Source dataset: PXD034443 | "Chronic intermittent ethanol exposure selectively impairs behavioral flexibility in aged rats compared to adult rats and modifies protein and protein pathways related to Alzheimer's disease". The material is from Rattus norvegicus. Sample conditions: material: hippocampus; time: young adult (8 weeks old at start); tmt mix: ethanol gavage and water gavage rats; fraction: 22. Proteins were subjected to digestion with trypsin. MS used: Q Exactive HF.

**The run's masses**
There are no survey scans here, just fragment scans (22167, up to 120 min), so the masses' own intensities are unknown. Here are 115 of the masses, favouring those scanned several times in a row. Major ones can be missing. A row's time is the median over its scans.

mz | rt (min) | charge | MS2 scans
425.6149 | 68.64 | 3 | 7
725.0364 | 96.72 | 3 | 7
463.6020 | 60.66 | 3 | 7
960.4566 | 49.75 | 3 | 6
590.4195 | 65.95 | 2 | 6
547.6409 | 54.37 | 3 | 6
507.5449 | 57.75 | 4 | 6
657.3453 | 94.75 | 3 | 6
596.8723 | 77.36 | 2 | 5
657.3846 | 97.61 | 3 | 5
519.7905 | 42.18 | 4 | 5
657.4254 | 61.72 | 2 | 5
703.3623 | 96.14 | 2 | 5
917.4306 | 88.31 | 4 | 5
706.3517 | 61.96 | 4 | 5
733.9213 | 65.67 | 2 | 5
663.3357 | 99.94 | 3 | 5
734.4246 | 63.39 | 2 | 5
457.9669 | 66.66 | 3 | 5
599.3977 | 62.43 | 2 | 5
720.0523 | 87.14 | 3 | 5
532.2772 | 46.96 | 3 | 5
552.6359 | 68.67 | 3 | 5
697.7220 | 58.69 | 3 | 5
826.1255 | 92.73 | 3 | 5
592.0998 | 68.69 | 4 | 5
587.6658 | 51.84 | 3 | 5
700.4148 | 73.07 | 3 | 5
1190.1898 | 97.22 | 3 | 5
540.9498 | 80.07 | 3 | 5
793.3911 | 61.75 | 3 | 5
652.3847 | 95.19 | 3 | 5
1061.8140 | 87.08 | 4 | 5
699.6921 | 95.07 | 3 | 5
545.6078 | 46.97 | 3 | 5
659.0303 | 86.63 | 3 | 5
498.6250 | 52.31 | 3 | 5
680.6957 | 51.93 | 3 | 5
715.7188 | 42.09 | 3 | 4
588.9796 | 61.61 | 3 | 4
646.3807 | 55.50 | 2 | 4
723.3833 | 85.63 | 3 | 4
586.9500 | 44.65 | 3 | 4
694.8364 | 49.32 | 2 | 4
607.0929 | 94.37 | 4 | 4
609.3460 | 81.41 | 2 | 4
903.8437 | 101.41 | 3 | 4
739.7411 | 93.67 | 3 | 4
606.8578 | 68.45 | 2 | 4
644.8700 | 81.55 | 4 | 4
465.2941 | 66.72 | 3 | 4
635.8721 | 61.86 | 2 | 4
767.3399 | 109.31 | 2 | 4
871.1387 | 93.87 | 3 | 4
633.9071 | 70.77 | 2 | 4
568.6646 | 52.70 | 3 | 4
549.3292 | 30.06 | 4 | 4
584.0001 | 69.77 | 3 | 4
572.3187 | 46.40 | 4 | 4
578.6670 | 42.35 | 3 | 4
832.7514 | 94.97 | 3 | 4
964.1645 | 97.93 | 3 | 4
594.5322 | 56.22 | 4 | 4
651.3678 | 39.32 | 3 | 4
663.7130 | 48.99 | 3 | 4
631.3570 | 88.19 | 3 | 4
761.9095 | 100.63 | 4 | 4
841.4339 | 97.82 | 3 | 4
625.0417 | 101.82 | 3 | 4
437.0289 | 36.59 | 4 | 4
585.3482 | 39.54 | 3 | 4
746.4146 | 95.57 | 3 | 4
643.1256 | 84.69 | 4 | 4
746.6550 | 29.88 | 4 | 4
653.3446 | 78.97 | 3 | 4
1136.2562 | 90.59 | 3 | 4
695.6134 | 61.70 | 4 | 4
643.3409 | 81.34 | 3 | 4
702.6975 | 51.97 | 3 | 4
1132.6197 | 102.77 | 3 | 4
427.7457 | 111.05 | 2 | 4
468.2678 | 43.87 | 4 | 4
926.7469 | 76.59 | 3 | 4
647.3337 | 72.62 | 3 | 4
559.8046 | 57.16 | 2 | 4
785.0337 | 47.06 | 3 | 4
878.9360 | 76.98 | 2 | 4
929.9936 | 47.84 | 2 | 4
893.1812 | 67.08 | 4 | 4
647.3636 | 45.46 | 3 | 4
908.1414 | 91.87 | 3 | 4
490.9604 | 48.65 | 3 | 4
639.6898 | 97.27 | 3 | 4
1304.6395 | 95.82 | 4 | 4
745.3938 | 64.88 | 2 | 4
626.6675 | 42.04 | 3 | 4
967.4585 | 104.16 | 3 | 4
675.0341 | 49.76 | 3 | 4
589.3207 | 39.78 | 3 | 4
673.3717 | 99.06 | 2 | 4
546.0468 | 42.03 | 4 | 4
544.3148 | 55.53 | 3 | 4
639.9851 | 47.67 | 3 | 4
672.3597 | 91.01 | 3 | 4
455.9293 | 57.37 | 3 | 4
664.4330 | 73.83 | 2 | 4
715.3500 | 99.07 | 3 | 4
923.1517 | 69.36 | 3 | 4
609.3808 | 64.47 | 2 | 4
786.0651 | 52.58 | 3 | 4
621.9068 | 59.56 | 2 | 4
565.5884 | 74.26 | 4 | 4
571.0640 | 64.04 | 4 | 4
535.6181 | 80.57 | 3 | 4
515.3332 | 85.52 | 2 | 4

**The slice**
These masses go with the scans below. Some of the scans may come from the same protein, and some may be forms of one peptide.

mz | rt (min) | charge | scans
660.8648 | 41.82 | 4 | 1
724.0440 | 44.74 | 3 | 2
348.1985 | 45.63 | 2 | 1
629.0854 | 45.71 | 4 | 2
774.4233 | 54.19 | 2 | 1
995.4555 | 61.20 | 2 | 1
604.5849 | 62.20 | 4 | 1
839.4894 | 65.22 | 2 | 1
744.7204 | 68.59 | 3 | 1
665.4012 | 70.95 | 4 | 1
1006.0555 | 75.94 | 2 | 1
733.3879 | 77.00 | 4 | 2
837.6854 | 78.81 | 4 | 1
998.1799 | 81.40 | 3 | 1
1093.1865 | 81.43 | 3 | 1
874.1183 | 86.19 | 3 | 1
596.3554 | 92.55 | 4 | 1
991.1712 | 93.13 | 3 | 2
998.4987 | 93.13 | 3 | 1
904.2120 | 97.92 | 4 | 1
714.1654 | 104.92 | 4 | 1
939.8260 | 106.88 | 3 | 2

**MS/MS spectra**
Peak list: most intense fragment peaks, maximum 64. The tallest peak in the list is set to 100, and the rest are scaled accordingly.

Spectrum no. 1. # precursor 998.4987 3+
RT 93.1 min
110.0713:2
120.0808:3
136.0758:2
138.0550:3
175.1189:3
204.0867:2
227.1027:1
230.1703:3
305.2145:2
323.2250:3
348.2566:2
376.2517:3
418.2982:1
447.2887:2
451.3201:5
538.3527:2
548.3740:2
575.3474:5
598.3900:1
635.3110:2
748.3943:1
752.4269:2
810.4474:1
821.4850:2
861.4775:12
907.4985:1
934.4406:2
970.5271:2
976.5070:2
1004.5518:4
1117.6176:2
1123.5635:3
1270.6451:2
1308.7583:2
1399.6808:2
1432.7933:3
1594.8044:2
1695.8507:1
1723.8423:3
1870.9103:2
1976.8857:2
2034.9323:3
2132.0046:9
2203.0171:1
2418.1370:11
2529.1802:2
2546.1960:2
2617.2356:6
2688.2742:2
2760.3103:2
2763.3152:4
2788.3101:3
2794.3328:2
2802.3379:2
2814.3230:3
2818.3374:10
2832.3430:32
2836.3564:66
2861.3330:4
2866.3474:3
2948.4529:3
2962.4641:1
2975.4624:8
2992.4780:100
Annotated peaks: 175.1189 (y1); 635.3110 (y6); 748.3943 (y7); 861.4775 (y8); 976.5070 (y9); 1270.6451 (y11); 1399.6808 (y12); 2034.9323 (y18); 376.2517 (b1); 447.2887 (b2); 575.3474 (b3); 1117.6176 (b9); 1594.8044 (b13); 1723.8423 (b14); 1870.9103 (b15); 2529.1802 (y23-H2O); 2802.3379 (b24-NH3); 348.2566 (a1); 1695.8507 (a14); 120.0808 (Imm-F); 305.2145 (intact tag)
Potential peptides:
1. [TMTpro]-AAQPSVTASPQTEEFFDLIASSQSR + a sodium ion in place of a proton (+21.982 Da) (site open) - 90%
Protein: G-protein-signaling modulator 1 (Gpsm1, Q9R080)

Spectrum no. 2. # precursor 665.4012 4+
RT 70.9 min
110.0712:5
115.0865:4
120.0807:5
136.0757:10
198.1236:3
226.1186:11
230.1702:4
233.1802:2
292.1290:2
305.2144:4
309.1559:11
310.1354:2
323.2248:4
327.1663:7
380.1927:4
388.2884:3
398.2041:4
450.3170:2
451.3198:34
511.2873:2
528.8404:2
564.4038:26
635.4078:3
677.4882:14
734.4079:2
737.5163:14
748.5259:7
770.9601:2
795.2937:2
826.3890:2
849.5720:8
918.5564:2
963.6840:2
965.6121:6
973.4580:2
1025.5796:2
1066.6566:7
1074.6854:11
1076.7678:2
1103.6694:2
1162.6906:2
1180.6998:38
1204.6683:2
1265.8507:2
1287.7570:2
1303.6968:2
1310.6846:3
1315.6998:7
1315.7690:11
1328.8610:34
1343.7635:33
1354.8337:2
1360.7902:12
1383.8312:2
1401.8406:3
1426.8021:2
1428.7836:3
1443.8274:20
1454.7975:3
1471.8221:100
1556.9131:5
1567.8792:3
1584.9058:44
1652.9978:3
Annotated peaks: 451.3198 (y1); 564.4038 (y2); 677.4882 (y3); 748.5259 (y4); 849.5720 (y5); 1074.6854 (y7); 737.5163 (b1); 965.6121 (b3); 1066.6566 (b4); 1180.6998 (b5); 1343.7635 (b6); 1471.8221 (b7); 1584.9058 (b8); 528.8404 (y7-H2O²⁺); 1162.6906 (b5-H2O); 1454.7975 (b7-NH3); 1567.8792 (b8-NH3); 1315.7690 (a6); 1443.8274 (a7); 1556.9131 (a8); 198.1236 (internal-PQ-CO); 226.1186 (internal-PQ); 292.1290 (internal-YQ); 309.1559 (internal-PQT-H2O); 327.1663 (internal-PQT); 398.2041 (internal-PQTA); 511.2873 (internal-PQTAL); 136.0757 (Imm-Y); 305.2144 (intact tag)
Potential peptides:
1. [TMTpro]-K[TMTpro]PMTNYQIPQTALLK[TMTpro] - 99%
Protein: Vacuolar protein sorting-associated protein 52 homolog (Vps52, O55166)

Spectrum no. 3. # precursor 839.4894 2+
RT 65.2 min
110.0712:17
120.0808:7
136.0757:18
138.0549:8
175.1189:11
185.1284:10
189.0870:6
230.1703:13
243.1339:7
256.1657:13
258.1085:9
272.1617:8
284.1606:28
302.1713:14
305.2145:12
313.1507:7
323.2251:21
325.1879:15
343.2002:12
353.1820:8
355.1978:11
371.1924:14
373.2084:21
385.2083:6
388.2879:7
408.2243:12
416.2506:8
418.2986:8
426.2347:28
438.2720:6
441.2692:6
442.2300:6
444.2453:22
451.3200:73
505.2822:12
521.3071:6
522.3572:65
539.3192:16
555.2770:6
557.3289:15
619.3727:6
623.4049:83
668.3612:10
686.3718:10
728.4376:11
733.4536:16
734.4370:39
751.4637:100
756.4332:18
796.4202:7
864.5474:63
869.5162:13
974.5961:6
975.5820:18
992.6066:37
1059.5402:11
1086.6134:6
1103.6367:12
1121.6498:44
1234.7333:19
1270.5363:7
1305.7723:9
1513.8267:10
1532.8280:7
Annotated peaks: 451.3200 (y1); 522.3572 (y2); 623.4049 (y3); 751.4637 (y4); 864.5474 (y5); 992.6066 (y6); 1121.6498 (y7); 1234.7333 (y8); 1305.7723 (y9); 189.0870 (b2); 302.1713 (b3); 373.2084 (b4); 444.2453 (b5); 557.3289 (b6); 686.3718 (b7); 733.4536 (y4-H2O); 734.4370 (y4-NH3); 974.5961 (y6-H2O); 975.5820 (y6-NH3); 1103.6367 (y7-H2O); 284.1606 (b3-H2O); 355.1978 (b4-H2O); 426.2347 (b5-H2O); 539.3192 (b6-H2O); 668.3612 (b7-H2O); 796.4202 (b8-H2O); 416.2506 (a5); 185.1284 (internal-LA); 243.1339 (internal-LE); 256.1657 (internal-LAA); 258.1085 (internal-EQ); 272.1617 (internal-SLA); 325.1879 (internal-IQT-H2O); 343.2002 (internal-IQT); 353.1820 (internal-LEQ-H2O); 371.1924 (internal-LEQ); 385.2083 (internal-AALE); 442.2300 (internal-ALEQ); 305.2145 (intact tag)
Potential peptides:
1. TSLAALEQIQTAK[TMTpro] - 99%
Protein: GRIP1-associated protein 1 (Gripap1, Q9JHZ4)

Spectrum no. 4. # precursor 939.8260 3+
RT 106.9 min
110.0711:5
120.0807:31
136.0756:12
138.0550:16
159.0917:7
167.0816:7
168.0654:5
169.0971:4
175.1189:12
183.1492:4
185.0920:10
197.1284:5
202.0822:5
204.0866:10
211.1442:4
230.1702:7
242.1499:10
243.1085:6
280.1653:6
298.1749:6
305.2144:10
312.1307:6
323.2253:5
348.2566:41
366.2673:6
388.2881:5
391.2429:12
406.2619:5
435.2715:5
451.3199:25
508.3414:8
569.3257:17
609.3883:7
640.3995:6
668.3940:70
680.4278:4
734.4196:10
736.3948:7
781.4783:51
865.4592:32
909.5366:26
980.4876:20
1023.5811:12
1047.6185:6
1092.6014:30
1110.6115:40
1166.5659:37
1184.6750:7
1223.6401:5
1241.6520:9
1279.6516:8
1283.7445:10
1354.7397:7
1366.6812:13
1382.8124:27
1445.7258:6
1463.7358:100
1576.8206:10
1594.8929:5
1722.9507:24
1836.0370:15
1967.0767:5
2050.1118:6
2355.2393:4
Annotated peaks: 175.1189 (y1); 435.2715 (y3); 734.4196 (y6); 865.4592 (y7); 980.4876 (y8); 1166.5659 (y9); 1279.6516 (y10); 1366.6812 (y11); 1463.7358 (y12); 1576.8206 (y13); 406.2619 (b1); 569.3257 (b2); 668.3940 (b3); 781.4783 (b4); 909.5366 (b5); 1023.5811 (b6); 1110.6115 (b7); 1241.6520 (b8); 1354.7397 (b9); 1445.7258 (y12-H2O); 1092.6014 (b7-H2O); 1223.6401 (b8-H2O); 640.3995 (a3); 167.0816 (internal-PS-H2O); 183.1492 (internal-LP-CO); 185.0920 (internal-PS); 202.0822 (internal-NS); 211.1442 (internal-LP); 242.1499 (internal-LQ); 243.1085 (internal-QN); 280.1653 (internal-LPS-H2O); 298.1749 (internal-LPS); 120.0807 (Imm-F); 136.0756 (Imm-Y); 159.0917 (Imm-W); 305.2144 (intact tag)
Potential peptides:
1. [TMTpro]-TYVLQNSMLPSIWDMGLELFR - 99%
Protein: Cullin-4A (Cul4a, B2RYJ3)

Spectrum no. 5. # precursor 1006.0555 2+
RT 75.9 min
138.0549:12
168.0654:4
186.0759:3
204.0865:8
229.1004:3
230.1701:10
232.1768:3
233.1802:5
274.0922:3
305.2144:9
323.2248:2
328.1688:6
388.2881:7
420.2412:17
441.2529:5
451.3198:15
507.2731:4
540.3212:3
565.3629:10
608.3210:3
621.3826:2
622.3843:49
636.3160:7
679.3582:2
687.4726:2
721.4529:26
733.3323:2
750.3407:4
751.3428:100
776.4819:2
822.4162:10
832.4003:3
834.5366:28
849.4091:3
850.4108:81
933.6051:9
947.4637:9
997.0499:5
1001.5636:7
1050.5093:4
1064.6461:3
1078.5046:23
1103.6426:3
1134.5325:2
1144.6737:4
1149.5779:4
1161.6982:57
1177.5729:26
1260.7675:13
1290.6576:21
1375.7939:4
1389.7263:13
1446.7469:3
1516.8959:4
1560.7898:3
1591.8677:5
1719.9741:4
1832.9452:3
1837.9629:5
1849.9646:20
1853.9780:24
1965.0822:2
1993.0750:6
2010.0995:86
Annotated peaks: 451.3198 (y1); 565.3629 (y2); 622.3843 (y3); 721.4529 (y4); 834.5366 (y5); 933.6051 (y6); 1064.6461 (y7); 1161.6982 (y8); 1260.7675 (y9); 1375.7939 (y10); 1591.8677 (y12); 420.2412 (b1); 507.2731 (b2); 636.3160 (b3); 751.3428 (b4); 850.4108 (b5); 947.4637 (b6); 1078.5046 (b7); 1177.5729 (b8); 1290.6576 (b9); 1389.7263 (b10); 1446.7469 (b11); 1560.7898 (b12); 1144.6737 (y8-NH3); 733.3323 (b4-H2O); 832.4003 (b5-H2O); 608.3210 (a3); 822.4162 (a5); 1050.5093 (a7); 1149.5779 (a8); 997.0499 (p-H2O²⁺); 229.1004 (internal-PM); 328.1688 (internal-VPM); 441.2529 (internal-PMVL); 540.3212 (internal-PMVLV); 305.2144 (intact tag)
Potential peptides:
1. [TMTpro]-DSEDVPMVLVGNK[TMTpro] - 99%
Protein: GTPase KRas (Kras, P08644)

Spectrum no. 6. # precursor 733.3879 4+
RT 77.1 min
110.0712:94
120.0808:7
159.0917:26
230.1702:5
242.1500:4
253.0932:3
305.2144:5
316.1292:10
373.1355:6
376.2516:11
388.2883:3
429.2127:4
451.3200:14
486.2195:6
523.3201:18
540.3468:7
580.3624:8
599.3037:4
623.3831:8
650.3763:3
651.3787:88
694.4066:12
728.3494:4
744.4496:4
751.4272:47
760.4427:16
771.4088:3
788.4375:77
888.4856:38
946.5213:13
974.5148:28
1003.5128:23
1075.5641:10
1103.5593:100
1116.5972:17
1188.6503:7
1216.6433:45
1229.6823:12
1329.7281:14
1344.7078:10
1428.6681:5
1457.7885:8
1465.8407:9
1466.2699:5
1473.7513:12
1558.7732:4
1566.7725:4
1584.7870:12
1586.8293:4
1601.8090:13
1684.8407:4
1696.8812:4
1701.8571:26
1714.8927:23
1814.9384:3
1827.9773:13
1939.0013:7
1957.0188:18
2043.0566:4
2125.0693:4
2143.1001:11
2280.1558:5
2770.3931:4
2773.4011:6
Annotated peaks: 451.3200 (y1); 580.3624 (y2); 694.4066 (y3); 751.4272 (y4); 888.4856 (y5); 1003.5128 (y6); 1116.5972 (y7); 1229.6823 (y8); 1344.7078 (y9); 1473.7513 (y10); 1601.8090 (y11); 1714.8927 (y12); 1827.9773 (y13); 1957.0188 (y14); 2143.1001 (y15); 2280.1558 (y16); 376.2516 (b1); 523.3201 (b2); 651.3787 (b3); 788.4375 (b4); 974.5148 (b5); 1103.5593 (b6); 1216.6433 (b7); 1329.7281 (b8); 1457.7885 (b9); 1586.8293 (b10); 1701.8571 (b11); 1814.9384 (b12); 2043.0566 (b14); 1584.7870 (y11-NH3); 1696.8812 (y12-H2O); 1939.0013 (y14-H2O); 771.4088 (b4-NH3); 1684.8407 (b11-NH3); 623.3831 (a3); 760.4427 (a4); 946.5213 (a5); 1075.5641 (a6); 1188.6503 (a7); 242.1500 (internal-IQ); 253.0932 (internal-DH); 316.1292 (internal-WE); 373.1355 (internal-QED); 429.2127 (internal-WEI); 486.2195 (internal-IQED); 110.0712 (Imm-H); 120.0808 (Imm-F); 159.0917 (Imm-W); 305.2144 (intact tag)
Potential peptides:
1. [TMTpro]-AFQHWEIIQEDILDHGNEK[TMTpro] - 99%
Protein: Neurotensin/neuromedin N (Nts, P20068)

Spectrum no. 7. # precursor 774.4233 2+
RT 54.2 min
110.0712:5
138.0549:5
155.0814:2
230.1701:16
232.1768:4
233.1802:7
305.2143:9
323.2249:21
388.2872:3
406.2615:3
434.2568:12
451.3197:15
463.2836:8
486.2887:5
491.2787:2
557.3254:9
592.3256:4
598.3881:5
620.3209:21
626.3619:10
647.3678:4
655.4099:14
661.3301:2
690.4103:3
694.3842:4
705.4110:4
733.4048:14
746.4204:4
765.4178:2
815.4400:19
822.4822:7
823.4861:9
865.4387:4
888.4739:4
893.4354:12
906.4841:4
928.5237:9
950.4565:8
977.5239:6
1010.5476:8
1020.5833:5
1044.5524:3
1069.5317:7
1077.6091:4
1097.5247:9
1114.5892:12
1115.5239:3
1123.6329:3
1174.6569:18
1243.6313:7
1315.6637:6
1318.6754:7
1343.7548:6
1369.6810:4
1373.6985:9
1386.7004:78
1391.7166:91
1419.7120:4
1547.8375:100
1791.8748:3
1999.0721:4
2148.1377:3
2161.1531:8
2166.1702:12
Annotated peaks: 451.3197 (y1); 598.3881 (y2); 655.4099 (y3); 815.4400 (y4); 928.5237 (y5); 1114.5892 (y7); 434.2568 (b1); 491.2787 (b2); 620.3209 (b3); 733.4048 (b4); 893.4354 (b5); 950.4565 (b6); 1097.5247 (b7); 406.2615 (a1); 463.2836 (a2); 592.3256 (a3); 705.4110 (a4); 865.4387 (a5); 1069.5317 (a7); 765.4178 (p-H2O²⁺); 1547.8375 (p); 305.2143 (intact tag)
Potential peptides:
1. [TMTpro]-EGEIC[Carbamidomethyl]GFK[TMTpro] - 99%
Protein: a variant or close relative of Calsyntenin-1 (Clstn1, Q6Q0N0)

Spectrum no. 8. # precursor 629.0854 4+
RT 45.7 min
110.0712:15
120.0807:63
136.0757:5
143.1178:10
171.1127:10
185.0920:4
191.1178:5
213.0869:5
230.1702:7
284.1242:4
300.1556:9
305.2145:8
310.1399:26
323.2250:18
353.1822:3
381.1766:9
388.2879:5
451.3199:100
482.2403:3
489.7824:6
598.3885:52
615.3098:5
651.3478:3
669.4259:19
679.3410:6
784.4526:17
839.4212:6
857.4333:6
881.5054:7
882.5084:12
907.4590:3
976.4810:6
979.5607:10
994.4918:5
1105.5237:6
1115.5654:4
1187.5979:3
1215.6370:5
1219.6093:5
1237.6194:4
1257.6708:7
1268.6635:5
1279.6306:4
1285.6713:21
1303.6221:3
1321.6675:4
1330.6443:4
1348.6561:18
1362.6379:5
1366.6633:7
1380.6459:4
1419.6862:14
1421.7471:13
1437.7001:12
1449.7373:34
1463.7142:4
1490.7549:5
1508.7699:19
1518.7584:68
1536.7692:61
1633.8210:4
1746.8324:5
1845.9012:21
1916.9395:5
Annotated peaks: 451.3199 (y1); 598.3885 (y2); 669.4259 (y3); 784.4526 (y4); 881.5054 (y5); 489.7824 (y6²⁺); 1285.6713 (b10); 1257.6708 (a10); 284.1242 (internal-PDA); 310.1399 (internal-PPD); 381.1766 (internal-PPDA); 110.0712 (Imm-H); 120.0807 (Imm-F); 136.0757 (Imm-Y); 305.2145 (intact tag)
Potential peptides:
1. [TMTpro]-VAELEHGSSAYSPPDAFK[TMTpro] - 90%
Protein: Neuronal pentraxin receptor (Nptxr, O35764)

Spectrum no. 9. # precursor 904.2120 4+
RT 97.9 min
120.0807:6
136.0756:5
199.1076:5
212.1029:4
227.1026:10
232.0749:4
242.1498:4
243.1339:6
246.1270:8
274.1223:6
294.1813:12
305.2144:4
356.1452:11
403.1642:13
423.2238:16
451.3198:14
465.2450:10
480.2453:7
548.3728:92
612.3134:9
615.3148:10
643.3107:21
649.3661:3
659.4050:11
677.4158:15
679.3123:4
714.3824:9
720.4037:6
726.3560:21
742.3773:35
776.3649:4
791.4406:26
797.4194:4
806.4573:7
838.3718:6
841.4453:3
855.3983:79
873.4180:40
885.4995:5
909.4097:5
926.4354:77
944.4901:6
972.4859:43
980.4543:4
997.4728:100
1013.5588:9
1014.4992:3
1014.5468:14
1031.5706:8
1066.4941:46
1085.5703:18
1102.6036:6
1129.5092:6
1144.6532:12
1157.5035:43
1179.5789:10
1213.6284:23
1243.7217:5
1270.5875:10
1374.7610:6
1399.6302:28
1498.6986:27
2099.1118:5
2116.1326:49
Annotated peaks: 451.3198 (y1); 548.3728 (y2); 677.4158 (y3); 806.4573 (y4); 1031.5706 (y6); 1144.6532 (y7); 1243.7217 (y8); 1374.7610 (y9); 2116.1326 (y16); 465.2450 (b1); 612.3134 (b2); 726.3560 (b3); 855.3983 (b4); 926.4354 (b5); 997.4728 (b6); 1157.5035 (b7); 1270.5875 (b8); 1399.6302 (b9); 1498.6986 (b10); 659.4050 (y3-H2O); 885.4995 (y5-H2O); 1013.5588 (y6-H2O); 1014.5468 (y6-NH3); 2099.1118 (y16-NH3); 838.3718 (b4-NH3); 909.4097 (b5-NH3); 980.4543 (b6-NH3); 1129.5092 (a7); 199.1076 (internal-PE-CO); 227.1026 (internal-PE); 232.0749 (internal-AC[Carbamidomethyl]); 242.1498 (internal-LQ); 243.1339 (internal-IE); 246.1270 (internal-C[Carbamidomethyl]I-CO); 274.1223 (internal-C[Carbamidomethyl]I); 294.1813 (internal-VPP); 356.1452 (internal-PEE); 403.1642 (internal-C[Carbamidomethyl]IE); 423.2238 (internal-EVPP); 480.2453 (internal-PPVEG); 643.3107 (internal-PPVEGY); 120.0807 (Imm-F); 136.0756 (Imm-Y); 305.2144 (intact tag)
Potential peptides:
1. [TMTpro]-C[Carbamidomethyl]FNEAAC[Carbamidomethyl]IEVPPVEGYVMVLQPEEPK[TMTpro] - 99%
Protein: Calsyntenin-1 (Clstn1, Q6Q0N0)

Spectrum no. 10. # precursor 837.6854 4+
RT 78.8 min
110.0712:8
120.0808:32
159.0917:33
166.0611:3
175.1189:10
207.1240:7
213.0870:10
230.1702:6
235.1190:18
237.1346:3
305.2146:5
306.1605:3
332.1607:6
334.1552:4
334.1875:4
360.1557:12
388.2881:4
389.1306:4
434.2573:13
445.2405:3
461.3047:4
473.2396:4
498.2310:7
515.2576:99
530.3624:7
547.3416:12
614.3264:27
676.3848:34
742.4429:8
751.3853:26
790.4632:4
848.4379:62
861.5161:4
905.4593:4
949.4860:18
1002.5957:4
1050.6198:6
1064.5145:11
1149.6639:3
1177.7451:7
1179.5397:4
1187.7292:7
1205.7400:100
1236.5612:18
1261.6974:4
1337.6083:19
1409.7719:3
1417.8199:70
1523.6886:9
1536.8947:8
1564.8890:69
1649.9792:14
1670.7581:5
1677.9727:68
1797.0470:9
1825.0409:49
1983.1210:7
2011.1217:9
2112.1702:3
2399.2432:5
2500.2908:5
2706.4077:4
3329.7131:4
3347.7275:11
Annotated peaks: 175.1189 (y1); 515.2576 (y4); 614.3264 (y5); 751.3853 (y6); 848.4379 (y7); 949.4860 (y8); 1064.5145 (y9); 1179.5397 (y10); 1236.5612 (y11); 1337.6083 (y12); 1523.6886 (y13); 1670.7581 (y14); 434.2573 (b1); 547.3416 (b2); 676.3848 (b3); 1205.7400 (b5); 1417.8199 (b7); 1564.8890 (b8); 1677.9727 (b9); 1825.0409 (b10); 2011.1217 (b11); 2112.1702 (b12); 2399.2432 (b15); 2500.2908 (b16); 498.2310 (y4-NH3); 1187.7292 (b5-H2O); 1177.7451 (a5); 1536.8947 (a8); 1649.9792 (a9); 1797.0470 (a10); 1983.1210 (a11); 3347.7275 (p); 207.1240 (internal-PH-CO); 213.0870 (internal-PD); 235.1190 (internal-PH); 237.1346 (internal-HV); 306.1605 (internal-FW-CO); 334.1552 (internal-FW); 334.1875 (internal-PHV); 360.1557 (internal-PDF); 389.1306 (internal-TGDD); 473.2396 (internal-PDFI); 530.3624 (internal-PK[TMTpro]); 742.4429 (internal-PK[TMTpro]PD); 1002.5957 (internal-PK[TMTpro]PDFI); 110.0712 (Imm-H); 120.0808 (Imm-F); 159.0917 (Imm-W); 305.2146 (intact tag)
Potential peptides:
1. [TMTpro]-EIEPK[TMTpro]PDFIFWTGDDTPHVPNER - 99%
Protein: Acid sphingomyelinase-like phosphodiesterase (Smpdl3b, Q4V7D9)

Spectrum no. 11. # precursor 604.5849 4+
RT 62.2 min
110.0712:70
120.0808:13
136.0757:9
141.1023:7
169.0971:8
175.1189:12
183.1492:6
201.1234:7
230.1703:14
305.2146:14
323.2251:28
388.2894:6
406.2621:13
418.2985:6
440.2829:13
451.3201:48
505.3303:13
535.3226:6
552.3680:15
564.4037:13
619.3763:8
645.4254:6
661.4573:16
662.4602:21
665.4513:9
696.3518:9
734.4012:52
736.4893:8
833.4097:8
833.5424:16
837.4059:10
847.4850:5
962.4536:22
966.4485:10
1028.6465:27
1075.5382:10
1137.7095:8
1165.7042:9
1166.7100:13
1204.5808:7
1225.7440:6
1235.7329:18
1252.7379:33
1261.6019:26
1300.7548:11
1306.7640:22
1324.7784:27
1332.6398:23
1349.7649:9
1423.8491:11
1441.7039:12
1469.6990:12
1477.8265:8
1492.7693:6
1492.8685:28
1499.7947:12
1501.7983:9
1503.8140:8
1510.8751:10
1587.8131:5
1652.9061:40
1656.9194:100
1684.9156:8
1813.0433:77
Annotated peaks: 451.3201 (y1); 552.3680 (y2); 665.4513 (y3); 736.4893 (y4); 833.5424 (y5); 696.3518 (b3); 833.4097 (b4); 962.4536 (b5); 1075.5382 (b6); 1204.5808 (b7); 1261.6019 (b8); 1332.6398 (b9); 1469.6990 (b10); 1441.7039 (a10); 110.0712 (Imm-H); 120.0808 (Imm-F); 305.2146 (intact tag)
Potential peptides:
1. [TMTpro]-FEDHEIEGAHLPALTK[TMTpro] - 99%
Protein: SH3 and multiple ankyrin repeat domains protein 3 (Shank3, Q9JLU4)

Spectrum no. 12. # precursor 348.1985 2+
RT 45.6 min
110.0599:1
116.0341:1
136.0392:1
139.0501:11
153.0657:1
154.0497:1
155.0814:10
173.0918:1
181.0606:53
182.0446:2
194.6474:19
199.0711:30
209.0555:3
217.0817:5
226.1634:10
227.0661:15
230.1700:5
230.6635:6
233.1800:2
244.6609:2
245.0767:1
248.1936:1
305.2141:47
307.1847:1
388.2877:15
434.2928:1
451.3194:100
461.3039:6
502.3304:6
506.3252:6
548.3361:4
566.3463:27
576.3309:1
Annotated peaks: none made
Potential peptides: none found

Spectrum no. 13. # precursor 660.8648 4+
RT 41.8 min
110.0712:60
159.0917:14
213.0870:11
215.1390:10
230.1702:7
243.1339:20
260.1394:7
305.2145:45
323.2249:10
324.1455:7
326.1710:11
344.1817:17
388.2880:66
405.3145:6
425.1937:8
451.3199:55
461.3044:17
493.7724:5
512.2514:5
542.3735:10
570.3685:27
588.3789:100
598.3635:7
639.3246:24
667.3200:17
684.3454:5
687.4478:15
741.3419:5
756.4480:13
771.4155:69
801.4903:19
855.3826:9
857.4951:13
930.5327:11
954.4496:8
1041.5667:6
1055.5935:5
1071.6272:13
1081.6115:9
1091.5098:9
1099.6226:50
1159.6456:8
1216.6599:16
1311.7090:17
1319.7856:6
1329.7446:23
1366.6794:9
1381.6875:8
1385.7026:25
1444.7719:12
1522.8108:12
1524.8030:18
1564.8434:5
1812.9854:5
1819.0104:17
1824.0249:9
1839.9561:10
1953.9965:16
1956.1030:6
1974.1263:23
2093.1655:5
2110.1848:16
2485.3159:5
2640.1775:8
Annotated peaks: 451.3199 (y1); 588.3789 (y2); 687.4478 (y3); 801.4903 (y4); 930.5327 (y5); 1159.6456 (y7); 1216.6599 (y8); 1329.7446 (y9); 1444.7719 (y10); 771.4155 (y11²⁺); 1974.1263 (y12); 243.1339 (b2); 344.1817 (b3); 667.3200 (b5); 1099.6226 (b6); 1311.7090 (b8); 1839.9561 (b13); 1953.9965 (b14); 570.3685 (y2-H2O); 1041.5667 (y6-NH3); 1524.8030 (y11-NH3); 1956.1030 (y12-H2O); 2093.1655 (y13-H2O); 326.1710 (b3-H2O); 512.2514 (b4-H2O); 1081.6115 (b6-H2O); 1564.8434 (b11-H2O); 215.1390 (a2); 639.3246 (a5); 1071.6272 (a6); 213.0870 (internal-PD); 324.1455 (internal-WH); 425.1937 (internal-TWH); 756.4480 (internal-WHK[TMTpro]); 857.4951 (internal-TWHK[TMTpro]); 110.0712 (Imm-H); 159.0917 (Imm-W); 305.2145 (intact tag)
Potential peptides:
1. IETWHK[TMTpro]PDLGTQENVHK[TMTpro] - 99%
Protein: Phosphatidylinositol transfer protein alpha isoform (Pitpna, P16446)

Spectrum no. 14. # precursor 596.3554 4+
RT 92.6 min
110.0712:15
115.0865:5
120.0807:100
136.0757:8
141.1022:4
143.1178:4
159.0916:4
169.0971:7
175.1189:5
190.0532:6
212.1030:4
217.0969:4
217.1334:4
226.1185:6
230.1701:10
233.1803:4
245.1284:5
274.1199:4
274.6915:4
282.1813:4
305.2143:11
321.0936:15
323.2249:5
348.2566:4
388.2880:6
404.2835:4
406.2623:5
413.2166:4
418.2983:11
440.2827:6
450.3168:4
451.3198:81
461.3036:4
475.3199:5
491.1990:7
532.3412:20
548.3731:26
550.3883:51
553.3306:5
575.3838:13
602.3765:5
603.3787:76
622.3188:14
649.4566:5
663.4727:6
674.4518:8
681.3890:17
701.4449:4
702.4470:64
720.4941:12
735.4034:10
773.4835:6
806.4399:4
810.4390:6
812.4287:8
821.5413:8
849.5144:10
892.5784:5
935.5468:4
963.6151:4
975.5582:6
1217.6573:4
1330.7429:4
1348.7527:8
Annotated peaks: 451.3198 (y1); 550.3883 (y2); 663.4727 (y3); 720.4941 (y4); 821.5413 (y5); 892.5784 (y6); 963.6151 (y7); 418.2983 (b1); 475.3199 (b2); 532.3412 (b3); 603.3787 (b4); 702.4470 (b5); 849.5144 (b6); 1348.7527 (b12); 975.5582 (b8-H2O); 1217.6573 (b11-H2O); 1330.7429 (b12-H2O); 575.3838 (a4); 674.4518 (a5); 120.0807 (Imm-F); 305.2143 (intact tag)
Potential peptides:
1. [TMTpro]-LGGAVFSGAGNIAAATGLVK[TMTpro] - 99%
Protein: Beta-synuclein (Sncb, Q63754)

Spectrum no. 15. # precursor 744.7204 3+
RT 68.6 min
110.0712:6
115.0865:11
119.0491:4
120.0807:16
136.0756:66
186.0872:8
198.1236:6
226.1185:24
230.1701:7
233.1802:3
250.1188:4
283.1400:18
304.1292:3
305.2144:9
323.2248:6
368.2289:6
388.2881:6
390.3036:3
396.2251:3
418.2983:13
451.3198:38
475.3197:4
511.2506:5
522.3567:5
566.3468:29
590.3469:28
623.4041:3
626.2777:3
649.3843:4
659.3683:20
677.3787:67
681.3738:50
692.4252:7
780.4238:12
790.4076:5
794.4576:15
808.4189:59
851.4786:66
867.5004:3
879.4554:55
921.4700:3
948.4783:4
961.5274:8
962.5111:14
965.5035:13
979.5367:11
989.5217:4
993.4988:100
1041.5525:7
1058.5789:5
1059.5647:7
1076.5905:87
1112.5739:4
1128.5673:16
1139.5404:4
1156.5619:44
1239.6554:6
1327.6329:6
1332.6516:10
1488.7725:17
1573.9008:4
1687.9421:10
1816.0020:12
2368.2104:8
Annotated peaks: 451.3198 (y1); 566.3468 (y2); 681.3738 (y3); 794.4576 (y4); 851.4786 (y5); 979.5367 (y6); 1076.5905 (y7); 1239.6554 (y8); 418.2983 (b1); 475.3197 (b2); 590.3469 (b3); 677.3787 (b4); 808.4189 (b5); 879.4554 (b6); 993.4988 (b7); 1156.5619 (b8); 961.5274 (y6-H2O); 962.5111 (y6-NH3); 1058.5789 (y7-H2O); 1059.5647 (y7-NH3); 659.3683 (b4-H2O); 790.4076 (b5-H2O); 1139.5404 (b8-NH3); 390.3036 (a1); 649.3843 (a4); 780.4238 (a5); 965.5035 (a7); 1128.5673 (a8); 186.0872 (internal-AN); 198.1236 (internal-PQ-CO); 226.1185 (internal-PQ); 283.1400 (internal-PQG); 396.2251 (internal-PQGL); 511.2506 (internal-PQGLD); 626.2777 (internal-PQGLDD); 136.0756 (Imm-Y); 305.2144 (intact tag)
Potential peptides:
1. [TMTpro]-LGDSMANYPQGLDDK[TMTpro] - 99%
Protein: Neuritin (Nrn1, O08957)

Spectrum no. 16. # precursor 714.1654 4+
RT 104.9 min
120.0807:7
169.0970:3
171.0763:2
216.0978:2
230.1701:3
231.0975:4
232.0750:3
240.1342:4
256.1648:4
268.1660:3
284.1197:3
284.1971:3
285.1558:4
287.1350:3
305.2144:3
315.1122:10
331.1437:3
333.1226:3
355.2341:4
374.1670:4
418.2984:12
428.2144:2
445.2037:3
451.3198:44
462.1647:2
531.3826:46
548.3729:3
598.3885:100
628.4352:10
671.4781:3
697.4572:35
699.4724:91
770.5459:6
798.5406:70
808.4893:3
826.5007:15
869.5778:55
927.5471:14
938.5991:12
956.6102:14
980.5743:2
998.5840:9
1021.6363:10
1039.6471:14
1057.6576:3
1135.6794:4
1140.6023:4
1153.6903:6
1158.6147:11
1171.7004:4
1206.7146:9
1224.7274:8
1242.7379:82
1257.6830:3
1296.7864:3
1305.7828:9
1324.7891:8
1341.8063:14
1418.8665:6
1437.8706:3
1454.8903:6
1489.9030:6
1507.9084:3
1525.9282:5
Annotated peaks: 451.3198 (y1); 598.3885 (y2); 697.4572 (y3); 826.5007 (y4); 927.5471 (y5); 998.5840 (y6); 1158.6147 (y7); 1257.6830 (y8); 418.2984 (b1); 531.3826 (b2); 628.4352 (b3); 699.4724 (b4); 798.5406 (b5); 869.5778 (b6); 956.6102 (b7); 1057.6576 (b8); 1171.7004 (b9); 1242.7379 (b10); 1341.8063 (b11); 1454.8903 (b12); 1525.9282 (b13); 808.4893 (y4-H2O); 980.5743 (y6-H2O); 1140.6023 (y7-H2O); 938.5991 (b7-H2O); 1039.6471 (b8-H2O); 1153.6903 (b9-H2O); 1224.7274 (b10-H2O); 1324.7891 (b11-NH3); 1437.8706 (b12-NH3); 1507.9084 (b13-H2O); 671.4781 (a4); 770.5459 (a5); 169.0970 (internal-PA); 216.0978 (internal-TN); 231.0975 (internal-TE); 232.0750 (internal-C[Carbamidomethyl]A); 256.1648 (internal-IAA); 268.1660 (internal-PAV); 284.1971 (internal-AVI); 285.1558 (internal-NAV); 287.1350 (internal-TNA); 315.1122 (internal-C[Carbamidomethyl]AT-H2O); 331.1437 (internal-AVC[Carbamidomethyl]); 333.1226 (internal-C[Carbamidomethyl]AT); 355.2341 (internal-AVIA); 374.1670 (internal-ASTN); 462.1647 (internal-C[Carbamidomethyl]ATE); 120.0807 (Imm-F); 305.2144 (intact tag)
Potential peptides:
1. [TMTpro]-IIPAVASTNAVIAAVC[Carbamidomethyl]ATEVFK[TMTpro] - 99%
Protein: NEDD8-activating enzyme E1 catalytic subunit (Uba3, Q99MI7)

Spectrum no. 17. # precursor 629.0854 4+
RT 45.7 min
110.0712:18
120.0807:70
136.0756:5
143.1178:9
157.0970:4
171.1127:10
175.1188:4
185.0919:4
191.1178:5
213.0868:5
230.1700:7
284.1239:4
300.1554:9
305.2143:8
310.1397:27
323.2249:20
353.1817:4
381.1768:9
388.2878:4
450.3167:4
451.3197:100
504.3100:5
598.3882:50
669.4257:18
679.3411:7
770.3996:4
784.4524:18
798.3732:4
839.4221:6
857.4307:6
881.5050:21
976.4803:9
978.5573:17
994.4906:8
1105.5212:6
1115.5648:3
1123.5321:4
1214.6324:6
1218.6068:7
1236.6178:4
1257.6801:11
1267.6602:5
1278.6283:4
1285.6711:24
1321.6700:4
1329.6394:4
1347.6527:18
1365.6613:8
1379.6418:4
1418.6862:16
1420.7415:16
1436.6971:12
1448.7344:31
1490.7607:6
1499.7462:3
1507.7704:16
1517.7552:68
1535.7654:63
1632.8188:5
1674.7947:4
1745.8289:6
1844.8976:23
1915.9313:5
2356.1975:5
The same precursor as scan 8 and at about the same time. The peaks in common include scan 8's b10, y1, y2, y3, y4 and y5.
Annotated peaks: 451.3197 (y1); 598.3882 (y2); 669.4257 (y3); 784.4524 (y4); 881.5050 (y5); 978.5573 (y6); 1214.6324 (b9); 1285.6711 (b10); 1448.7344 (b11); 1535.7654 (b12); 1632.8188 (b13); 1844.8976 (b15); 1915.9313 (b16); 1267.6602 (b10-H2O); 1517.7552 (b12-H2O); 1257.6801 (a10); 1420.7415 (a11); 1507.7704 (a12); 157.0970 (internal-SP-CO); 185.0919 (internal-SP); 213.0868 (internal-PD); 284.1239 (internal-PDA); 310.1397 (internal-PPD); 381.1768 (internal-PPDA); 110.0712 (Imm-H); 120.0807 (Imm-F); 136.0756 (Imm-Y); 305.2143 (intact tag)
Potential peptides:
1. [TMTpro]-VAELEHGSSAYSPPDAFK[TMTpro] - 99%
Protein: Neuronal pentraxin receptor (Nptxr, O35764)

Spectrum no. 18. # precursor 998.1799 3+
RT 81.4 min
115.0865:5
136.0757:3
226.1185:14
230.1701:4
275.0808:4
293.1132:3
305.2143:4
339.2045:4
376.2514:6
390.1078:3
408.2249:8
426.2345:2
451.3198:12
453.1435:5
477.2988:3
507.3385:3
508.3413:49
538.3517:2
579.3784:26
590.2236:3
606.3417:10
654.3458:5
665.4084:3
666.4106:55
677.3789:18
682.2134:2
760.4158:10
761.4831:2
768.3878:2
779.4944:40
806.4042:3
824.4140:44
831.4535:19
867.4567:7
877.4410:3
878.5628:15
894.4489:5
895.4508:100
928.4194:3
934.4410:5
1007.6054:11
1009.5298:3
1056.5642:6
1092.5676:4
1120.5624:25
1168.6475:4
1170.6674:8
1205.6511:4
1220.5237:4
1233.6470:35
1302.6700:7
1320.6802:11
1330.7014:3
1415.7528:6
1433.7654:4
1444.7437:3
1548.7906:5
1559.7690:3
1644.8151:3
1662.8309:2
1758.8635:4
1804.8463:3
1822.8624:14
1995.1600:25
Annotated peaks: 451.3198 (y1); 508.3413 (y2); 579.3784 (y3); 666.4106 (y4); 779.4944 (y5); 878.5628 (y6); 1007.6054 (y7); 1170.6674 (y8); 1330.7014 (y9); 1444.7437 (y10); 1559.7690 (y11); 376.2514 (b1); 477.2988 (b2); 606.3417 (b3); 677.3789 (b4); 824.4140 (b5); 895.4508 (b6); 1120.5624 (b8); 1233.6470 (b9); 1320.6802 (b10); 1433.7654 (b11); 1548.7906 (b12); 1662.8309 (b13); 1822.8624 (b14); 761.4831 (y5-H2O); 760.4158 (b5-CH4SO); 806.4042 (b5-H2O); 831.4535 (b6-CH4SO); 877.4410 (b6-H2O); 1056.5642 (b8-CH4SO); 1302.6700 (b10-H2O); 1415.7528 (b11-H2O); 1644.8151 (b13-H2O); 1758.8635 (b14-CH4SO); 1804.8463 (b14-H2O); 867.4567 (a6); 1092.5676 (a8); 1205.6511 (a9); 226.1185 (internal-PQ); 275.0808 (internal-NC[Carbamidomethyl]); 293.1132 (internal-YE); 339.2045 (internal-PQL); 390.1078 (internal-DNC[Carbamidomethyl]); 426.2345 (internal-PQLS); 453.1435 (internal-C[Carbamidomethyl]YE); 654.3458 (internal-PQLSLD); 136.0757 (Imm-Y); 305.2143 (intact tag)
Potential peptides:
1. [TMTpro]-ATEAM[Oxidation]APQLSLDNC[Carbamidomethyl]YEVLSAGK[TMTpro] - 99%
Protein: Kelch repeat and BTB domain containing 11 (Kbtbd11, D4A5J1)

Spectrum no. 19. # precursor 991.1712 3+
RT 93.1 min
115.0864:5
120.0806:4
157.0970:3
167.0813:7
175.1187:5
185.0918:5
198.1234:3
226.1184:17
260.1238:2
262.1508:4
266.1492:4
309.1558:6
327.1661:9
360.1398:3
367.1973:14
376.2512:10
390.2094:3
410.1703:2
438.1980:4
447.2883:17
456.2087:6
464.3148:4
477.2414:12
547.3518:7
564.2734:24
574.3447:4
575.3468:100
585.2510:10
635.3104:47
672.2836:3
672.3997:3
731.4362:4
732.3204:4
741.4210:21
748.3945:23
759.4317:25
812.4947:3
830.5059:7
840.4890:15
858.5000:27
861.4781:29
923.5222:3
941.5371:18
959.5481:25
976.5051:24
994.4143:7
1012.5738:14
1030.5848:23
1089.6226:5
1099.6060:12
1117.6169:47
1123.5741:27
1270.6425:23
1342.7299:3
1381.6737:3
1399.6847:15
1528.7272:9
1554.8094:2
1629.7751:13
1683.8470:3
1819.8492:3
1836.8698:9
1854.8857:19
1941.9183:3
Relative to scan 1, the neutral mass is about 21.98 Da lighter. The peaks in common include scan 1's b9, y1, y6, y7, y8, y9, y11 and y12.
Annotated peaks: 175.1187 (y1); 262.1508 (y2); 390.2094 (y3); 477.2414 (y4); 564.2734 (y5); 635.3104 (y6); 748.3945 (y7); 861.4781 (y8); 976.5051 (y9); 1123.5741 (y10); 1270.6425 (y11); 1399.6847 (y12); 1528.7272 (y13); 1629.7751 (y14); 1854.8857 (y16); 1941.9183 (y17); 376.2512 (b1); 447.2883 (b2); 575.3468 (b3); 672.3997 (b4); 759.4317 (b5); 858.5000 (b6); 959.5481 (b7); 1030.5848 (b8); 1117.6169 (b9); 1342.7299 (b11); 309.1558 (y6-H2O²⁺); 1381.6737 (y12-H2O); 1836.8698 (y16-H2O); 741.4210 (b5-H2O); 840.4890 (b6-H2O); 941.5371 (b7-H2O); 1012.5738 (b8-H2O); 1099.6060 (b9-H2O); 1554.8094 (b13-H2O); 1683.8470 (b14-H2O); 547.3518 (a3); 731.4362 (a5); 830.5059 (a6); 1089.6226 (a9); 157.0970 (internal-PS-CO); 167.0813 (internal-PS-H2O); 185.0918 (internal-PS); 198.1234 (internal-QP-CO); 226.1184 (internal-QP); 260.1238 (internal-TAS); 327.1661 (internal-PQT); 360.1398 (internal-TEE); 410.1703 (internal-FFD); 456.2087 (internal-PQTE); 585.2510 (internal-PQTEE); 732.3204 (internal-PQTEEF); 120.0806 (Imm-F)
Potential peptides:
1. [TMTpro]-AAQPSVTASPQTEEFFDLIASSQSR - 99%
Protein: G-protein-signaling modulator 1 (Gpsm1, Q9R080)

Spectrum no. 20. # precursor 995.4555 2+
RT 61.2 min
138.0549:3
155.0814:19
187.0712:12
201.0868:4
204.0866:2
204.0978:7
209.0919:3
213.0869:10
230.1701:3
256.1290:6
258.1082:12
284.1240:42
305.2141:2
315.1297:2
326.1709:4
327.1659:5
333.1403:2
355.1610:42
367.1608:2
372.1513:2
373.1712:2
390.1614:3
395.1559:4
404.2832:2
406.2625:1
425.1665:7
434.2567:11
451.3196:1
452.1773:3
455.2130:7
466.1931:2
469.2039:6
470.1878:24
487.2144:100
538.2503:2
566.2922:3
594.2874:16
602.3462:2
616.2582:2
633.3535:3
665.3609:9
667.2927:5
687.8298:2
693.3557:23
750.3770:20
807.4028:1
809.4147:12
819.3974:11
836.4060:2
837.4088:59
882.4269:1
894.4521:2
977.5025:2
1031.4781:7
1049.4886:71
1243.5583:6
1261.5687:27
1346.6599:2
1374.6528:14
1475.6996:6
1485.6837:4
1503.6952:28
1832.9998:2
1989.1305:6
Annotated peaks: 204.0978 (y2); 333.1403 (y3); 390.1614 (y4); 487.2144 (y5); 616.2582 (y6); 434.2567 (b1); 594.2874 (b2); 693.3557 (b3); 750.3770 (b4); 837.4088 (b5); 1049.4886 (b7); 1261.5687 (b9); 1374.6528 (b10); 1503.6952 (b11); 187.0712 (y2-NH3); 315.1297 (y3-H2O); 372.1513 (y4-H2O); 469.2039 (y5-H2O); 470.1878 (y5-NH3); 819.3974 (b5-H2O); 1031.4781 (b7-H2O); 1243.5583 (b9-H2O); 1485.6837 (b11-H2O); 406.2625 (a1); 566.2922 (a2); 665.3609 (a3); 809.4147 (a5); 1346.6599 (a10); 1475.6996 (a11); 155.0814 (internal-PG); 201.0868 (internal-EA); 213.0869 (internal-PD); 258.1082 (internal-GEA); 284.1240 (internal-EPG); 326.1709 (internal-PDL); 355.1610 (internal-PGEA); 425.1665 (internal-PDPD); 455.2130 (internal-PDLE); 538.2503 (internal-PDPDL); 667.2927 (internal-PDPDLE); 305.2141 (intact tag)
Potential peptides:
1. [TMTpro]-EC[Carbamidomethyl]VGSPDPDLEPGEAN - 99%
Protein: GRIP1-associated protein 1 (Gripap1, Q9JHZ4)

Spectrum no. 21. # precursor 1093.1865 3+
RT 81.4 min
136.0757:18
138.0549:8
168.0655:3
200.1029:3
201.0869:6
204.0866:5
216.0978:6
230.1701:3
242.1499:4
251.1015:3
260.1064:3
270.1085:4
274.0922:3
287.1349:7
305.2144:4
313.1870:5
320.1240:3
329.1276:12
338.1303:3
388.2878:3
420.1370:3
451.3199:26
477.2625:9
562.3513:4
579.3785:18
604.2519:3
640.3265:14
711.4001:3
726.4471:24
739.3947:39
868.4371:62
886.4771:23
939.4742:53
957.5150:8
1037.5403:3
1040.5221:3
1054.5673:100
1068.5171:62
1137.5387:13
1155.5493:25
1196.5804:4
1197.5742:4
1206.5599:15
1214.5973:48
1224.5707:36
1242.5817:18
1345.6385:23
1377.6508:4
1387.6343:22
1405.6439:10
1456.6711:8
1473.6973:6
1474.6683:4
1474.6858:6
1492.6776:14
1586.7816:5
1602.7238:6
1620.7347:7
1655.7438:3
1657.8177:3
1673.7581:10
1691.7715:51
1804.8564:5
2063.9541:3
Annotated peaks: 451.3199 (y1); 579.3785 (y2); 726.4471 (y3); 886.4771 (y4); 957.5150 (y5); 1054.5673 (y6); 1214.5973 (y7); 1345.6385 (y8); 1473.6973 (y9); 1586.7816 (y10); 1657.8177 (y11); 477.2625 (b2); 640.3265 (b3); 739.3947 (b4); 868.4371 (b5); 939.4742 (b6); 1068.5171 (b7); 1155.5493 (b8); 1242.5817 (b9); 1405.6439 (b10); 1492.6776 (b11); 1620.7347 (b12); 1691.7715 (b13); 1804.8564 (b14); 2063.9541 (b16); 562.3513 (y2-NH3); 1037.5403 (y6-NH3); 1197.5742 (y7-NH3); 1456.6711 (y9-NH3); 1137.5387 (b8-H2O); 1224.5707 (b9-H2O); 1387.6343 (b10-H2O); 1474.6683 (b11-H2O); 1602.7238 (b12-H2O); 1673.7581 (b13-H2O); 711.4001 (a4); 1040.5221 (a7); 1377.6508 (a10); 200.1029 (internal-QA); 201.0869 (internal-EA); 216.0978 (internal-SQ); 242.1499 (internal-LQ); 251.1015 (internal-SY); 260.1064 (internal-QM); 287.1349 (internal-SQA); 313.1870 (internal-QAL); 329.1276 (internal-C[Carbamidomethyl]PA); 420.1370 (internal-QMC[Carbamidomethyl]); 604.2519 (internal-PAC[Carbamidomethyl]FQ); 136.0757 (Imm-Y); 305.2144 (intact tag)
Potential peptides:
1. [TMTpro]-GDYVEAESSYSQALQMC[Carbamidomethyl]PAC[Carbamidomethyl]FQK[TMTpro] - 99%
Protein: Tetratricopeptide repeat protein 1 (Ttc1, F7ER79)

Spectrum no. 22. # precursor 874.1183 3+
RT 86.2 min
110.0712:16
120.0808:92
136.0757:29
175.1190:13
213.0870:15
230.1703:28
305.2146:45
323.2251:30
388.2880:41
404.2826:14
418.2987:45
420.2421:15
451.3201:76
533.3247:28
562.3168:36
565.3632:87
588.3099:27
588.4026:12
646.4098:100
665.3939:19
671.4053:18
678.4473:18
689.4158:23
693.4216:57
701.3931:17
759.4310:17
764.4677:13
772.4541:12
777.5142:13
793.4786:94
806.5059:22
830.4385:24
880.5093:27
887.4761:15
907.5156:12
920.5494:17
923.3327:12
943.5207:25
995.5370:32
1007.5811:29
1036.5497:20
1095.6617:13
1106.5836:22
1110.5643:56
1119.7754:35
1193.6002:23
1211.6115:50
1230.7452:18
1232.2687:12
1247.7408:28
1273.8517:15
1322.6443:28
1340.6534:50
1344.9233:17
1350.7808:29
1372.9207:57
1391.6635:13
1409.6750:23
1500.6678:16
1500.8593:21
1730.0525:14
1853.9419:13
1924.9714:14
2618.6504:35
Annotated peaks: 451.3201 (y1); 565.3632 (y2); 693.4216 (y3); 806.5059 (y4); 920.5494 (y5); 1007.5811 (y6); 420.2421 (b1); 533.3247 (b2); 646.4098 (b3); 793.4786 (b4); 880.5093 (b5); 995.5370 (b6); 1110.5643 (b7); 1211.6115 (b8); 1340.6534 (b9); 1193.6002 (b8-H2O); 1322.6443 (b9-H2O); 120.0808 (Imm-F); 305.2146 (intact tag)
Potential peptides:
1. [TMTpro]-DLLFSDDTEC[Carbamidomethyl]LSNLQNK[TMTpro] - 99%
Protein: Inhibitor of carbonic anhydrase (Inhca, A0ABK0LXQ3)

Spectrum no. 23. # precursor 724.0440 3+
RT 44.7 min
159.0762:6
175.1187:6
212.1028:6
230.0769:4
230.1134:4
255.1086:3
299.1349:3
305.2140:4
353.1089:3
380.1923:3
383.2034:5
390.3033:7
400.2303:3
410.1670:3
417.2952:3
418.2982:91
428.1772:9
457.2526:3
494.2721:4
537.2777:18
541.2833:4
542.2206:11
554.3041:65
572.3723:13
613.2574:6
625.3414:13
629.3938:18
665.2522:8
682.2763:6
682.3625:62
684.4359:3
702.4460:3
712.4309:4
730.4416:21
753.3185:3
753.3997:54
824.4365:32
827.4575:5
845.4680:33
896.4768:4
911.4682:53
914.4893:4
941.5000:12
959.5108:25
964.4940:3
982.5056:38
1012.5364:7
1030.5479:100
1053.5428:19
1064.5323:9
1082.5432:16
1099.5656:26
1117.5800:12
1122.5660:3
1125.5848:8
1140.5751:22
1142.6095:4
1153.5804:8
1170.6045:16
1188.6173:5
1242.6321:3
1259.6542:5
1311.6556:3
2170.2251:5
Annotated peaks: 175.1187 (y1); 400.2303 (y3); 457.2526 (y4); 554.3041 (y5); 625.3414 (y6); 682.3625 (y7); 753.3997 (y8); 824.4365 (y9); 911.4682 (y10); 982.5056 (y11); 1053.5428 (y12); 1140.5751 (y13); 418.2982 (b1); 572.3723 (b3); 629.3938 (b4); 730.4416 (b5); 845.4680 (b6); 959.5108 (b7); 1030.5479 (b8); 1117.5800 (b9); 1188.6173 (b10); 1259.6542 (b11); 383.2034 (y3-NH3); 537.2777 (y5-NH3); 964.4940 (y11-H2O); 1122.5660 (y13-H2O); 712.4309 (b5-H2O); 827.4575 (b6-H2O); 941.5000 (b7-H2O); 1012.5364 (b8-H2O); 1099.5656 (b9-H2O); 1170.6045 (b10-H2O); 1242.6321 (b11-NH3); 390.3033 (a1); 702.4460 (a5); 159.0762 (internal-GT); 212.1028 (internal-PGG); 230.0769 (internal-DN); 230.1134 (internal-ASA); 380.1923 (internal-PGPQ); 428.1772 (internal-PGGTD); 542.2206 (internal-PGGTDN); 305.2140 (intact tag)
Potential peptides:
1. [TMTpro]-LPGGTDNASAASAAGAPGPQR - 99%
Protein: Neuronal pentraxin receptor (Nptxr, O35764)

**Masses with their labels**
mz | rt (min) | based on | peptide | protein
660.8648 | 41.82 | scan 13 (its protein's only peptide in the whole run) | IETWHK[TMTpro]PDLGTQENVHK[TMTpro] | Pitpna (rests on one peptide)
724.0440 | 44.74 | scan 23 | [TMTpro]-LPGGTDNASAASAAGAPGPQR | Nptxr
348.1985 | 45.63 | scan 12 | no label | -
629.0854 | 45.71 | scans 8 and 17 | [TMTpro]-VAELEHGSSAYSPPDAFK[TMTpro] | Nptxr
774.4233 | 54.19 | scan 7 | [TMTpro]-EGEIC[Carbamidomethyl]GFK[TMTpro] | a variant or close relative of Clstn1
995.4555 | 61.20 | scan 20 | [TMTpro]-EC[Carbamidomethyl]VGSPDPDLEPGEAN | Gripap1
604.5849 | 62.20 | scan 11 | [TMTpro]-FEDHEIEGAHLPALTK[TMTpro] | Shank3
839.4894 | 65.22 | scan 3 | TSLAALEQIQTAK[TMTpro] | Gripap1
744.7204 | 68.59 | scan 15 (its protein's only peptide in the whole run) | [TMTpro]-LGDSMANYPQGLDDK[TMTpro] | Nrn1 (rests on one peptide)
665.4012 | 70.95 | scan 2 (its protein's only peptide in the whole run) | [TMTpro]-K[TMTpro]PMTNYQIPQTALLK[TMTpro] | Vps52 (rests on one peptide)
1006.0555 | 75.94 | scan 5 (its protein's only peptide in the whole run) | [TMTpro]-DSEDVPMVLVGNK[TMTpro] | Kras (rests on one peptide)
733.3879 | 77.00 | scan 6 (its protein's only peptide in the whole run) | [TMTpro]-AFQHWEIIQEDILDHGNEK[TMTpro] | Nts (rests on one peptide)
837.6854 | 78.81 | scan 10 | [TMTpro]-EIEPK[TMTpro]PDFIFWTGDDTPHVPNER | Smpdl3b
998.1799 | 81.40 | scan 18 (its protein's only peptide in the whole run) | [TMTpro]-ATEAM[Oxidation]APQLSLDNC[Carbamidomethyl]YEVLSAGK[TMTpro] | Kbtbd11 (rests on one peptide)
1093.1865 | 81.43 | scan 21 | [TMTpro]-GDYVEAESSYSQALQMC[Carbamidomethyl]PAC[Carbamidomethyl]FQK[TMTpro] | Ttc1
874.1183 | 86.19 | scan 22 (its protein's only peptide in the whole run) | [TMTpro]-DLLFSDDTEC[Carbamidomethyl]LSNLQNK[TMTpro] | Inhca (rests on one peptide)
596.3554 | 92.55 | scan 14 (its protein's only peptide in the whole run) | [TMTpro]-LGGAVFSGAGNIAAATGLVK[TMTpro] | Sncb (rests on one peptide)
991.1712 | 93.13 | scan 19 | [TMTpro]-AAQPSVTASPQTEEFFDLIASSQSR | Gpsm1
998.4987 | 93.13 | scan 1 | [TMTpro]-AAQPSVTASPQTEEFFDLIASSQSR with a sodium ion in place of a proton (+21.982 Da); the site is not settled | Gpsm1
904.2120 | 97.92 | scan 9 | [TMTpro]-C[Carbamidomethyl]FNEAAC[Carbamidomethyl]IEVPPVEGYVMVLQPEEPK[TMTpro] | Clstn1
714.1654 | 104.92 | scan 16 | [TMTpro]-IIPAVASTNAVIAAVC[Carbamidomethyl]ATEVFK[TMTpro] | Uba3
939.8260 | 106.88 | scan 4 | [TMTpro]-TYVLQNSMLPSIWDMGLELFR | Cul4a

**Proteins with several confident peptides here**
- Scans 3 and 20: 2 peptides of GRIP1-associated protein 1 (Gripap1, Q9JHZ4). These scans cover residues 336-348 and 822-837 of its 837 residues.
- Scans 7 and 9: 2 peptides of Calsyntenin-1 (Clstn1, Q6Q0N0) or of its close relatives.
- Scans 8, 17 and 23: 2 peptides of Neuronal pentraxin receptor (Nptxr, O35764). These scans cover residues 36-56 and 272-289 of its 494 residues.